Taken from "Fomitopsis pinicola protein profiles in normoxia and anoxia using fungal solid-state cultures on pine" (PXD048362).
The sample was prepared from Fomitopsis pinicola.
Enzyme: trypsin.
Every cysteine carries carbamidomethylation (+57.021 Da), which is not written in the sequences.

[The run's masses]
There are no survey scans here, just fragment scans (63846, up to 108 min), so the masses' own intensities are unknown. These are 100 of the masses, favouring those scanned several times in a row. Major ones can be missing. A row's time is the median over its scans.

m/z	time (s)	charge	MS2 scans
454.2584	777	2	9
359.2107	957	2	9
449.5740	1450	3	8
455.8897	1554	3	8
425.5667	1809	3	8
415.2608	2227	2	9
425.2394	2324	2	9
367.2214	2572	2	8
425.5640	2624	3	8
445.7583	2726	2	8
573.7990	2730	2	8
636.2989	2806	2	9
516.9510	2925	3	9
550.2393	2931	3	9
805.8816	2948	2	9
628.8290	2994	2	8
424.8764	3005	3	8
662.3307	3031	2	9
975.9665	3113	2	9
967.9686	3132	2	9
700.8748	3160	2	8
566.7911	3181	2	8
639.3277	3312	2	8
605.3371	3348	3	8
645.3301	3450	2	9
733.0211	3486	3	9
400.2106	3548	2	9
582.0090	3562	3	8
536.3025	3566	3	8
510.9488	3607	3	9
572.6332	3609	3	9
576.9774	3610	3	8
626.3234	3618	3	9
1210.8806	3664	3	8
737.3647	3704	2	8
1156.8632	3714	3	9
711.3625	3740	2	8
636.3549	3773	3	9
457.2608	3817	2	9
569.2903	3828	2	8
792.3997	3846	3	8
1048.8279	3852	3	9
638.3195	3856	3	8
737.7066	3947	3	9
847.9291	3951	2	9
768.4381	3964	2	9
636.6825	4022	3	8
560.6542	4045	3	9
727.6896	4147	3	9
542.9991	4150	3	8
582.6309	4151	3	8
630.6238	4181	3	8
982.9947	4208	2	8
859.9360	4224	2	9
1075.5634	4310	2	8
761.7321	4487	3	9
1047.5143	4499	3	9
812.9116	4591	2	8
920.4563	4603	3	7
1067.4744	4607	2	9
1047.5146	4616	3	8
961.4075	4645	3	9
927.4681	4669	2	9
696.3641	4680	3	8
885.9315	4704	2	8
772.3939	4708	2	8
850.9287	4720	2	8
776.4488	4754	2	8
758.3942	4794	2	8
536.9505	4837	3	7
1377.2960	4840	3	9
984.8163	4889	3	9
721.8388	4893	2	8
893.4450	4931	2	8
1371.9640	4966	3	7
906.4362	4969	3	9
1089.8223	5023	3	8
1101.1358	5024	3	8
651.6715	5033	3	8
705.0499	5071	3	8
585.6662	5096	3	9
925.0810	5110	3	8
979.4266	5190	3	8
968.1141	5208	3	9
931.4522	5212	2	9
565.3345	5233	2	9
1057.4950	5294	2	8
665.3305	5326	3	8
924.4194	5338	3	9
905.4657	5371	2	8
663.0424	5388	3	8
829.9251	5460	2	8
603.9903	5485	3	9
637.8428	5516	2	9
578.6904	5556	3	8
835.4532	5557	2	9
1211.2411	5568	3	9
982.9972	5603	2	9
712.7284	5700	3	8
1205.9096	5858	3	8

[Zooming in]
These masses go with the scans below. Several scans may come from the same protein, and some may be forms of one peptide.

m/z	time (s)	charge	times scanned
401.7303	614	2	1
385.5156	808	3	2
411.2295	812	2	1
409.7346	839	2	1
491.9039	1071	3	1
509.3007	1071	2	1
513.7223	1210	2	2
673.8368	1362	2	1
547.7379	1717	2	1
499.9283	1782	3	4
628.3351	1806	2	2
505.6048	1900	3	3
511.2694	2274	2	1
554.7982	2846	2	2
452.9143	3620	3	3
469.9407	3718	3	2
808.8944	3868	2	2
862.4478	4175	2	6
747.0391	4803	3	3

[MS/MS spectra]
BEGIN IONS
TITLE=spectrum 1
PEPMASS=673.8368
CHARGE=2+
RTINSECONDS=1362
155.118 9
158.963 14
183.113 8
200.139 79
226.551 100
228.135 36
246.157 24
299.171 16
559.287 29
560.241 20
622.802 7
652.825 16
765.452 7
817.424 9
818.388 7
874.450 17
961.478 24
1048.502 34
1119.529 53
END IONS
What each peak is:
200.139  a2
1119.529  y12
228.135  b2
1048.502  y11
246.157  y2
961.478  y10
874.450  y9
299.171  b3
817.424  y8
Possible identities: {"NIASSGGTANIDAR": "90%"}
Source protein: MIF4G domain-containing protein (FOMPIDRAFT_1116698, S8FY88, Fomitopsis schrenkii)

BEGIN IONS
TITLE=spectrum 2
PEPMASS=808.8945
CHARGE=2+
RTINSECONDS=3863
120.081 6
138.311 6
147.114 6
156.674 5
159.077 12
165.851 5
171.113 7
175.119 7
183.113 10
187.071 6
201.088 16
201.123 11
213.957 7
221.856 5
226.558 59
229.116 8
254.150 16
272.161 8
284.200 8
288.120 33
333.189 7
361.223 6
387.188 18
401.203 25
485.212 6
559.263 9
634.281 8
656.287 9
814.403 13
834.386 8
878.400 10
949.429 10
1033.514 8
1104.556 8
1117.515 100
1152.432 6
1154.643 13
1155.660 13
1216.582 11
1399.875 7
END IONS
What each peak is:
1117.515  y10
288.120  internal SAE
401.203  b4
387.188  internal SAEV
201.088  internal AE
254.150  b3-H2O
159.077  internal SA
1216.582  y11
201.123  b2
183.113  b2-H2O
949.429  y8
559.263  y10^2+
834.386  y7
634.281  y5
272.161  b3
229.116  internal EV
171.113  internal LG
333.189  y2
187.071  internal AD
147.114  y1
Possible identities: {"ISAEVPADSLGDEWK": "99%"}
Source protein: 40S ribosomal protein S6 (FOMPIDRAFT_1022987, S8FVF2, Fomitopsis schrenkii)

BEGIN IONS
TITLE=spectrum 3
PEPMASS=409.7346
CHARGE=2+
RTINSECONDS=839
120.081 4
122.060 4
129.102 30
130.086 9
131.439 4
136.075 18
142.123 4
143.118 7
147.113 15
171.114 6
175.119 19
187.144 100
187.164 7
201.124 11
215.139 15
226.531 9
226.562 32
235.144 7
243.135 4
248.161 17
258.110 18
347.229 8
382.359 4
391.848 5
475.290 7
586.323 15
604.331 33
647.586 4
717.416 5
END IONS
What each peak is:
187.144  a2
604.331  y5
129.102  y1-H2O
258.110  internal EQ
248.161  y2
147.113  y1
586.323  y5-H2O
215.139  b2
201.124  internal VT
130.086  y1-NH3
347.229  y3
475.290  y4
717.416  y6
243.135  internal IE
Possible identities: {"TIEQVTK": "99%"}
Source protein: Tr-type G domain-containing protein (FOMPIDRAFT_1052102, S8DYU7, Fomitopsis schrenkii)

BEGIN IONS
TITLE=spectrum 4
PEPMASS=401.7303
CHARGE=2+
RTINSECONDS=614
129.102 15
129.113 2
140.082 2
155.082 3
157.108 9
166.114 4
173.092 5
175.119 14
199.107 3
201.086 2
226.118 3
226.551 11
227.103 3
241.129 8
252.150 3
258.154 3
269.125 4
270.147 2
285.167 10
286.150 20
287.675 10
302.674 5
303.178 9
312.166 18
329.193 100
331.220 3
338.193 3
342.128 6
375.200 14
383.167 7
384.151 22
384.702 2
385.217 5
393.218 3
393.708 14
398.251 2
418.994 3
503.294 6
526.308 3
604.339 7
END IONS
What each peak is: no assignments
Possible identities: no confident match

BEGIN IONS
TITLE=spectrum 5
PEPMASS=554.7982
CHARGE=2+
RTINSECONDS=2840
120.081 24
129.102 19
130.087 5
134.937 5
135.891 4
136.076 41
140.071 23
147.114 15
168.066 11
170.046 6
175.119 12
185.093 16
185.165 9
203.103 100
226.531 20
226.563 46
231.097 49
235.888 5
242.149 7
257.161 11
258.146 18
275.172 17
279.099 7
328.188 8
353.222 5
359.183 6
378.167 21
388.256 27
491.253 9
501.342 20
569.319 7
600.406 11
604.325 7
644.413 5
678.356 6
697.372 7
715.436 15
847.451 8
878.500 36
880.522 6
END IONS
What each peak is:
203.103  a2
231.097  b2
136.076  Imm-Y
878.500  y7
388.256  y3
378.167  internal YDV
501.342  y4
129.102  y1-H2O
258.146  y2-NH3
275.172  y2
715.436  y6
147.114  y1
600.406  y5
257.161  y2-H2O
491.253  internal YDVI
328.188  internal DVI
279.099  internal YD
242.149  internal LQ
130.087  y1-NH3
Possible identities: {"TEYDVILQK": "99%"}
Source protein: 40S ribosomal protein S6 (FOMPIDRAFT_1022987, S8FVF2, Fomitopsis schrenkii)

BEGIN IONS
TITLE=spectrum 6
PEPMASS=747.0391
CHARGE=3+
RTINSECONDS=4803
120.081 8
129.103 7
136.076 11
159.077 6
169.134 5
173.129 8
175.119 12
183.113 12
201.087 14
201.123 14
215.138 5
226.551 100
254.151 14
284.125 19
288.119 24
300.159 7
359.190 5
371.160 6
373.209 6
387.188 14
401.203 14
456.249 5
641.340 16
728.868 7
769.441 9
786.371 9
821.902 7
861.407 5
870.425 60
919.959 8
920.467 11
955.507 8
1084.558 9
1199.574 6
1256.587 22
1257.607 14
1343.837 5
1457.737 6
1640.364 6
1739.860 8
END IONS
Compared with scan 2, this peptide measures about 622.32 Da heavier. Recurring here: scan 2's b2 and b4. Moved by the same mass: scan 2's y1 to 769.441 (y6 here), y2 to 955.507 (y7 here), y5 to 1256.587 (y10 here), y10 to 1739.860 (y15 here).
What each peak is:
870.425  b9
288.119  internal SAE
1256.587  y10
284.125  internal PAD
641.340  y5
254.151  b3-H2O
201.123  b2
387.188  internal SAEV
201.087  internal AE
401.203  b4
183.113  b2-H2O
175.119  y1
920.467  y16^2+ M+1
136.076  Imm-Y
769.441  y6
786.371  y13^2+
1084.558  y8
1739.860  y15
173.129  a2
955.507  y7
120.081  Imm-F
919.959  y16^2+
821.902  y14^2+
728.868  y12^2+
1199.574  y9
159.077  internal SA
373.209  a4
861.407  y15-H2O^2+
Possible identities: {"ISAEVPADSLGDEWKGYVFR": "99%"}
Source protein: 40S ribosomal protein S6 (FOMPIDRAFT_1022987, S8FVF2, Fomitopsis schrenkii)

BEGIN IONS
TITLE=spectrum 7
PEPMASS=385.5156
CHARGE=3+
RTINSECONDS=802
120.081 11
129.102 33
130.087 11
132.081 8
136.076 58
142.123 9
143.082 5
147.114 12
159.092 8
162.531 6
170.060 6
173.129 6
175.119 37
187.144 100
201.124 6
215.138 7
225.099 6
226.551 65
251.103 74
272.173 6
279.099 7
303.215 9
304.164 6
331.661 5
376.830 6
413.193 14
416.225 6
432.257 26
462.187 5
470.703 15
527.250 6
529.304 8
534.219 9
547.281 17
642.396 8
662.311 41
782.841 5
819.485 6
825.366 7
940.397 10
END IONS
What each peak is:
187.144  a2
251.103  internal DY-CO
136.076  Imm-Y
662.311  y5
129.102  y1-H2O
432.257  y3
547.281  y4
470.703  y7^2+
413.193  y6^2+
147.114  y1
130.087  y1-NH3
940.397  y7
303.215  y2
279.099  internal DY
825.366  y6
215.138  b2
527.250  y8^2+
462.187  y7-NH3^2+
331.661  y5^2+
Possible identities: {"TIDYDDERK": "99%"}
Source protein: 40S ribosomal protein S6 (FOMPIDRAFT_1022987, S8FVF2, Fomitopsis schrenkii)

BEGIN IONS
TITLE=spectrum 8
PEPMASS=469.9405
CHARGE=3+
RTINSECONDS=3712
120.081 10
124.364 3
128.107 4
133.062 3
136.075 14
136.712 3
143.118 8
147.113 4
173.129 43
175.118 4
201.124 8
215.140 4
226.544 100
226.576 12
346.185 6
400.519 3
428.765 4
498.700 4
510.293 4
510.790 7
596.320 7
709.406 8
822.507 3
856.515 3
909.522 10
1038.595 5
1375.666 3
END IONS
What each peak is:
173.129  a2
909.522  y8
201.124  b2
709.406  y6
596.320  y5
510.790  y9-NH3^2+
346.185  y3
175.118  y1
510.293  y9-H2O^2+
822.507  y7
Possible identities: {"SIAVQSLLHIGNR": "99%"}
Source protein: MIF4G domain-containing protein (FOMPIDRAFT_1116698, S8FY88, Fomitopsis schrenkii)

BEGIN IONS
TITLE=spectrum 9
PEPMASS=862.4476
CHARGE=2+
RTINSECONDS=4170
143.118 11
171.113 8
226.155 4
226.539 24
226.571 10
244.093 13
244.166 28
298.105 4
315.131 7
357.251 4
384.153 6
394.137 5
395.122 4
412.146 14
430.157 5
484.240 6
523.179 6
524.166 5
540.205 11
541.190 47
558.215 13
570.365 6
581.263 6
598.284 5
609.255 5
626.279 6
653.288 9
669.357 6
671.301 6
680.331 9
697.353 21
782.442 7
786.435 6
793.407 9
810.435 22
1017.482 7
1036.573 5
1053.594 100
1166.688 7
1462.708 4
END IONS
What each peak is:
1053.594  y10
541.190  b5-NH3
244.166  y2
412.146  b4-NH3
244.093  internal EN
558.215  b5
143.118  internal GL-CO
540.205  b5-H2O
653.288  b6-H2O
171.113  internal GL
1166.688  y11
315.131  b3
786.435  y7
671.301  b6
570.365  y5
484.240  internal PGLTD
1036.573  y10-NH3
430.157  internal GENE
598.284  internal PGLTDN
357.251  y3
226.155  y2-H2O
298.105  b3-NH3
1462.708  b14-H2O
Possible identities: {"QGENEIPGLTDNVLPK": "90%"}
Source protein: 40S ribosomal protein S6 (FOMPIDRAFT_1022987, S8FVF2, Fomitopsis schrenkii)

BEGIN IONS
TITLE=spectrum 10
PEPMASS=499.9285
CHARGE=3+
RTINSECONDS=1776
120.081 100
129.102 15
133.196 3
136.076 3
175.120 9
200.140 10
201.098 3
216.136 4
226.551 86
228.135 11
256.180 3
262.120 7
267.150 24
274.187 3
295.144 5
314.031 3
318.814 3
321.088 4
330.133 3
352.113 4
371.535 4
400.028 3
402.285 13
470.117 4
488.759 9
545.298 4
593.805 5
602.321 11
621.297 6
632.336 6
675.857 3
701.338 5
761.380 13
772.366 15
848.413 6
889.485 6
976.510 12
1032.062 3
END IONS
What each peak is:
120.081  Imm-F
267.150  a2
129.102  y1-H2O
402.285  y3
761.380  y6
976.510  y8
602.321  y10^2+
228.135  internal NL
200.140  internal NL-CO
488.759  y8^2+
262.120  internal FN
632.336  y5
889.485  y7
295.144  b2
593.805  y10-NH3^2+
216.136  internal SK
545.298  y9^2+
256.180  internal VR
330.133  internal DDV
675.857  y11^2+
Possible identities: {"FFNLSKEDDVRK": "99%"}
Source protein: 40S ribosomal protein S6 (FOMPIDRAFT_1022987, S8FVF2, Fomitopsis schrenkii)

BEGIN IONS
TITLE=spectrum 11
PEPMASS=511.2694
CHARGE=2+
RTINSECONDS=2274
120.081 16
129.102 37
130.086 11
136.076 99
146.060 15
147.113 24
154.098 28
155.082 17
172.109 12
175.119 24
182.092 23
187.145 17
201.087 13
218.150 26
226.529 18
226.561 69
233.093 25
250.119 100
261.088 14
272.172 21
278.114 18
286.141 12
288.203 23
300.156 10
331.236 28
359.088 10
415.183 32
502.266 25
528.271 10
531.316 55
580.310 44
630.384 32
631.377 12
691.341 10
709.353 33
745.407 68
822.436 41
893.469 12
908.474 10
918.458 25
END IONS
What each peak is:
136.076  Imm-Y
580.310  y4
822.436  y6
709.353  y5
502.266  p-H2O^2+
175.119  y1
182.092  b2-H2O
288.203  y2
893.469  y7
172.109  a2
691.341  y5-H2O
Possible identities: {"QALEYEIR": "99%"}
Source protein: MIF4G domain-containing protein (FOMPIDRAFT_1116698, S8FY88, Fomitopsis schrenkii)
Likely co-fragmented peptide: NYDVAEIAK/2 at m/z 511.76, with y1 147.113, y2 218.150, b2 278.114, y3 331.236, y5 531.316, y6 630.384, y7 745.407, y8 908.474

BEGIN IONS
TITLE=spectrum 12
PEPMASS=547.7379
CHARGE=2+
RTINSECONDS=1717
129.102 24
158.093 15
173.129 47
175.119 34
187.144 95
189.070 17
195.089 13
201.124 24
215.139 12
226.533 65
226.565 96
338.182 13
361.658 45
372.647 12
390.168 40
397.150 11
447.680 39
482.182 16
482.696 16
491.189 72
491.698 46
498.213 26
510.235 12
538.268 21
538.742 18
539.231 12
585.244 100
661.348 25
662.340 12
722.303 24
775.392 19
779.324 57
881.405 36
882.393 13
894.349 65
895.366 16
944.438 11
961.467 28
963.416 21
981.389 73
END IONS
What each peak is:
585.244  y4
981.389  y8
491.189  y8^2+
894.349  y7
779.324  y6
173.129  a2
361.658  y5^2+
390.168  y6^2+
447.680  y7^2+
175.119  y1
498.213  y3
201.124  b2
722.303  y5
482.182  y8-H2O^2+
158.093  y1-NH3
338.182  y2
195.089  internal GH
539.231  p-NH3^2+
510.235  b5
Possible identities: {"LSDGHSCYR": "99%"}
Source protein: 40S ribosomal protein S6 (FOMPIDRAFT_1022987, S8FVF2, Fomitopsis schrenkii)

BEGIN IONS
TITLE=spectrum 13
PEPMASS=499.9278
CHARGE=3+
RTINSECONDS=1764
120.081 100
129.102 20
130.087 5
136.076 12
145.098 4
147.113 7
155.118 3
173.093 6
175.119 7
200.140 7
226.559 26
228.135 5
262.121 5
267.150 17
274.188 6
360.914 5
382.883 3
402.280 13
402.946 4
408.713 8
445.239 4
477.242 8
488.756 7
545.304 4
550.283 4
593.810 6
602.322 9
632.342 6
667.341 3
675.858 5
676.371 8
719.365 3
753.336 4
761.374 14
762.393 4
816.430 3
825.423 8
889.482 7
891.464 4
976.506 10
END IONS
The same precursor as scan 10 and at about the same time. The peaks in common include that scan's y5, y6, y7, y8, y8^2+, y9^2+, y10^2+ and y11^2+.
What each peak is:
120.081  Imm-F
129.102  y1-H2O
267.150  a2
761.374  y6
402.280  y3
976.506  y8
602.322  y10^2+
200.140  internal NL-CO
488.756  y8^2+
147.113  y1
889.482  y7
593.810  y10-NH3^2+
632.342  y5
262.121  internal FN
675.858  y11^2+
130.087  y1-NH3
228.135  internal NL
545.304  y9^2+
445.239  y7^2+
667.341  b11-H2O^2+
Possible identities: {"FFNLSKEDDVRK": "99%"}
Source protein: 40S ribosomal protein S6 (FOMPIDRAFT_1022987, S8FVF2, Fomitopsis schrenkii)

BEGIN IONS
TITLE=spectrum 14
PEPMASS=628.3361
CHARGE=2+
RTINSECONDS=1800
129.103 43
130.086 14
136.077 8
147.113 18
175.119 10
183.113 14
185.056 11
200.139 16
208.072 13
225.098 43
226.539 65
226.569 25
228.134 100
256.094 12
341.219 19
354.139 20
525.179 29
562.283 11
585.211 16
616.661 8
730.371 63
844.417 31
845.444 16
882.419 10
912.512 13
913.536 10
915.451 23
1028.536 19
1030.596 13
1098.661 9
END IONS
What each peak is:
228.134  b2
730.371  y7
129.103  y1-H2O
844.417  y8
915.451  y9
341.219  b3
1028.536  y10
147.113  y1
200.139  a2
130.086  y1-NH3
562.283  y5
Possible identities: {"LNIANPATGEQK": "99%"}
Source protein: 40S ribosomal protein S6 (FOMPIDRAFT_1022987, S8FVF2, Fomitopsis schrenkii)

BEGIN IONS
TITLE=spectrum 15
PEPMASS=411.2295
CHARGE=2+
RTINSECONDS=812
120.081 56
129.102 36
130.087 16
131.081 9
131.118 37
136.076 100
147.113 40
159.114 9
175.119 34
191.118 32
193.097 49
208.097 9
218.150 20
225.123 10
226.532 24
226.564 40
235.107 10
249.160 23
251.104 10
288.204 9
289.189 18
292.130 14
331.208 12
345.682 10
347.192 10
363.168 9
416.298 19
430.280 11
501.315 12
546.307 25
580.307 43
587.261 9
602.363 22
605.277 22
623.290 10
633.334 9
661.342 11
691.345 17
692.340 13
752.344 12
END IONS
What each peak is:
136.076  Imm-Y
580.307  y6
147.113  y1
129.102  y1-H2O
218.150  y2
289.189  y3
691.345  y7-NH3
130.087  y1-NH3
292.130  internal GAY
225.123  b2-NH3
363.168  internal GAYA
Possible identities: {"LQGAYAAK": "99%"}
Source protein: Ubiquitin-like domain-containing protein (FOMPIDRAFT_1025191, S8FF04, Fomitopsis schrenkii)

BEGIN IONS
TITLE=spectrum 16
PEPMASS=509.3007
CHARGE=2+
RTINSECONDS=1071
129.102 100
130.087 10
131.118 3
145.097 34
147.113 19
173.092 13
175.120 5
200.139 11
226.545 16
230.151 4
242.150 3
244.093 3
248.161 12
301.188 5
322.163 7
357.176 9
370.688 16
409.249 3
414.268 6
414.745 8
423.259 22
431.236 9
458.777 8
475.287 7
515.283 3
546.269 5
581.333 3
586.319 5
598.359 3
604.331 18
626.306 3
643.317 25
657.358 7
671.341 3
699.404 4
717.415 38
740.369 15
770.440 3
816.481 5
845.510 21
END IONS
Compared with scan 3, this peptide measures about 199.13 Da heavier. Shared peaks include that scan's y1, y2, y4, y5 and y6. Moved by the same mass: that scan's b2 to 414.268 (b4 here).
What each peak is:
129.102  y1-H2O
717.415  y6
147.113  y1
604.331  y5
248.161  y2
200.139  b2
130.087  y1-NH3
357.176  internal EQV
475.287  y4
414.268  b4
586.319  y5-H2O
301.188  b3
699.404  y6-H2O
230.151  y2-H2O
770.440  b7
Possible identities: {"AKTIEQVTK": "99%"}
Source protein: Tr-type G domain-containing protein (FOMPIDRAFT_1052102, S8DYU7, Fomitopsis schrenkii)

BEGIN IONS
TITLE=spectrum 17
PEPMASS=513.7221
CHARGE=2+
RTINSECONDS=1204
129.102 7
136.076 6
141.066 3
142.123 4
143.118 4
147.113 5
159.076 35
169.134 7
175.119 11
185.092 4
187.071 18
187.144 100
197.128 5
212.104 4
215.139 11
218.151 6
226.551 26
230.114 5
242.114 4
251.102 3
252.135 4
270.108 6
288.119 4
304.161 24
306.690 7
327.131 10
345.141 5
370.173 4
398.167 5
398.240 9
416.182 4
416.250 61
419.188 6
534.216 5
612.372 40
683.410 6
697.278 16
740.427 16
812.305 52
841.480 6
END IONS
Relative to scan 7, the neutral mass is about 128.10 Da lighter. Recurring here: that scan's b2. Moved by the same mass: that scan's y2 to 175.119 (y1 here), y3 to 304.161 (y2 here), y4 to 419.188 (y3 here), y5 to 534.216 (y4 here), y6 to 697.278 (y5 here).
What each peak is:
187.144  a2
812.305  y6
304.161  y2
697.278  y5
175.119  y1
215.139  b2
419.188  y3
136.076  Imm-Y
197.128  b2-H2O
534.216  y4
Possible identities: {"TIDYDDER": "99%"}
Source protein: 40S ribosomal protein S6 (FOMPIDRAFT_1022987, S8FVF2, Fomitopsis schrenkii)

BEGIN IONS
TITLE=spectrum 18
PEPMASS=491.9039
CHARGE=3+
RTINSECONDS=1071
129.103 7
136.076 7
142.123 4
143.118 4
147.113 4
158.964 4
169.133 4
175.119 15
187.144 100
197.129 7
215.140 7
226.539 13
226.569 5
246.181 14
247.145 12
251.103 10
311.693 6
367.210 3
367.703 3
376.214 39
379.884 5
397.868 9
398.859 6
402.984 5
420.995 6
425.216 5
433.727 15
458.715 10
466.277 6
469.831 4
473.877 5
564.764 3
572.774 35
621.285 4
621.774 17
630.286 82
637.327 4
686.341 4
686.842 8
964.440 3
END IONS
Compared with scan 7, the neutral mass is about 319.16 Da heavier. The peaks in common include scan 7's b2. Moved by the same mass, divided by the ion's charge: that scan's y1 to 466.277 (y3 here), y6^2+ to 572.774 (y8^2+ here), y7^2+ to 630.286 (y9^2+ here).
What each peak is:
187.144  a2
630.286  y9^2+
376.214  y5^2+
572.774  y8^2+
621.774  y9-NH3^2+
175.119  y1
433.727  y6^2+
136.076  Imm-Y
215.140  b2
197.129  b2-H2O
466.277  y3
311.693  y4^2+
425.216  y6-NH3^2+
621.285  y9-H2O^2+
964.440  y7-NH3
367.210  y5-H2O^2+
367.703  y5-NH3^2+
Possible identities: {"TIDYDDERKYR": "99%"}
Source protein: 40S ribosomal protein S6 (FOMPIDRAFT_1022987, S8FVF2, Fomitopsis schrenkii)

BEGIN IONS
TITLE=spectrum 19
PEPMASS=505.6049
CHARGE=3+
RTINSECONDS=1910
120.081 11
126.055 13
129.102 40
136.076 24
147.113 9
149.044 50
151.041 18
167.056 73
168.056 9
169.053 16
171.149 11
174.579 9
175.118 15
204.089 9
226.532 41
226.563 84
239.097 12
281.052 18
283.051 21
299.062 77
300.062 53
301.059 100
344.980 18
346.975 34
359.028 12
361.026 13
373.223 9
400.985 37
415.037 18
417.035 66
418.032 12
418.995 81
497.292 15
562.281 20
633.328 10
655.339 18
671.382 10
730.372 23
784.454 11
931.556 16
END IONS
Against scan 14, this peptide measures about 259.14 Da heavier. Shared peaks include scan 14's y1, y5 and y7.
What each peak is:
129.102  y1-H2O
730.372  y7
562.281  y5
633.328  y6
671.382  b6
147.113  y1
373.223  b3
Possible identities: {"MKLNIANPATGEQK": "90%"}
Source protein: 40S ribosomal protein S6 (FOMPIDRAFT_1022987, S8FVF2, Fomitopsis schrenkii)

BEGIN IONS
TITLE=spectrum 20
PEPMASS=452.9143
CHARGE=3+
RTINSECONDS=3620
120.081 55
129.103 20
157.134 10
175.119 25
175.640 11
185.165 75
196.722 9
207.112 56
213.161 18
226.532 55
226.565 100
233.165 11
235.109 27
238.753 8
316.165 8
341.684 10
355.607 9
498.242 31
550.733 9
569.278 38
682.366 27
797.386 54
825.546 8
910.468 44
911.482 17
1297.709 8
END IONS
What each peak is:
185.165  a2
207.112  internal SF-CO
120.081  Imm-F
797.386  y7
910.468  y8
569.278  y5
498.242  y4
682.366  y6
235.109  internal SF
175.119  y1
213.161  b2
341.684  y6^2+
Possible identities: {"IVSFIDLAGHER": "99%"}
Source protein: Tr-type G domain-containing protein (FOMPIDRAFT_1052102, S8DYU7, Fomitopsis schrenkii)

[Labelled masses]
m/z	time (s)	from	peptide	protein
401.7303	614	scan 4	no label	-
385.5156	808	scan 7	TIDYDDERK	40S ribosomal protein S6 (S8FVF2)
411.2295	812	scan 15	LQGAYAAK	Ubiquitin-like domain-containing protein (S8FF04)
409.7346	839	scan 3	TIEQVTK	Tr-type G domain-containing protein (S8DYU7)
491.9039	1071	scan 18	TIDYDDERKYR	40S ribosomal protein S6 (S8FVF2)
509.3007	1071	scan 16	AKTIEQVTK	Tr-type G domain-containing protein (S8DYU7)
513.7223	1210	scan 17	TIDYDDER	40S ribosomal protein S6 (S8FVF2)
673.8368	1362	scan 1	NIASSGGTANIDAR	MIF4G domain-containing protein (S8FY88)
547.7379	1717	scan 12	LSDGHSCYR	40S ribosomal protein S6 (S8FVF2)
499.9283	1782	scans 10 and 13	FFNLSKEDDVRK	40S ribosomal protein S6 (S8FVF2)
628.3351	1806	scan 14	LNIANPATGEQK	40S ribosomal protein S6 (S8FVF2)
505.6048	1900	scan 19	MKLNIANPATGEQK	40S ribosomal protein S6 (S8FVF2)
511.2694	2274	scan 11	QALEYEIR	MIF4G domain-containing protein (S8FY88)
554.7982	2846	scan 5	TEYDVILQK	40S ribosomal protein S6 (S8FVF2)
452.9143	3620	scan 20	IVSFIDLAGHER	Tr-type G domain-containing protein (S8DYU7)
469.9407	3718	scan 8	SIAVQSLLHIGNR	MIF4G domain-containing protein (S8FY88)
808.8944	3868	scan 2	ISAEVPADSLGDEWK	40S ribosomal protein S6 (S8FVF2)
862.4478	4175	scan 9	QGENEIPGLTDNVLPK	40S ribosomal protein S6 (S8FVF2)
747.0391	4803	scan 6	ISAEVPADSLGDEWKGYVFR	40S ribosomal protein S6 (S8FVF2)

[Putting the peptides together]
- Scans 1, 8 and 11: 3 peptides of MIF4G domain-containing protein (FOMPIDRAFT_1116698, S8FY88, Fomitopsis schrenkii). These scans cover residues 504-511, 599-611 and 629-642 of its 890 residues.
- Scans 2, 5, 6, 7, 9, 10, 12, 13, 14, 17, 18 and 19: 11 peptides of 40S ribosomal protein S6 (FOMPIDRAFT_1022987, S8FVF2, Fomitopsis schrenkii). These scans cover residues 1-25, 32-51, 77-85, 116-131, 144-155 and 210-218 of its 239 residues.
- Scans 3, 16 and 20: 3 peptides of Tr-type G domain-containing protein (FOMPIDRAFT_1052102, S8DYU7, Fomitopsis schrenkii). These scans cover residues 288-299 and 355-363 of its 617 residues.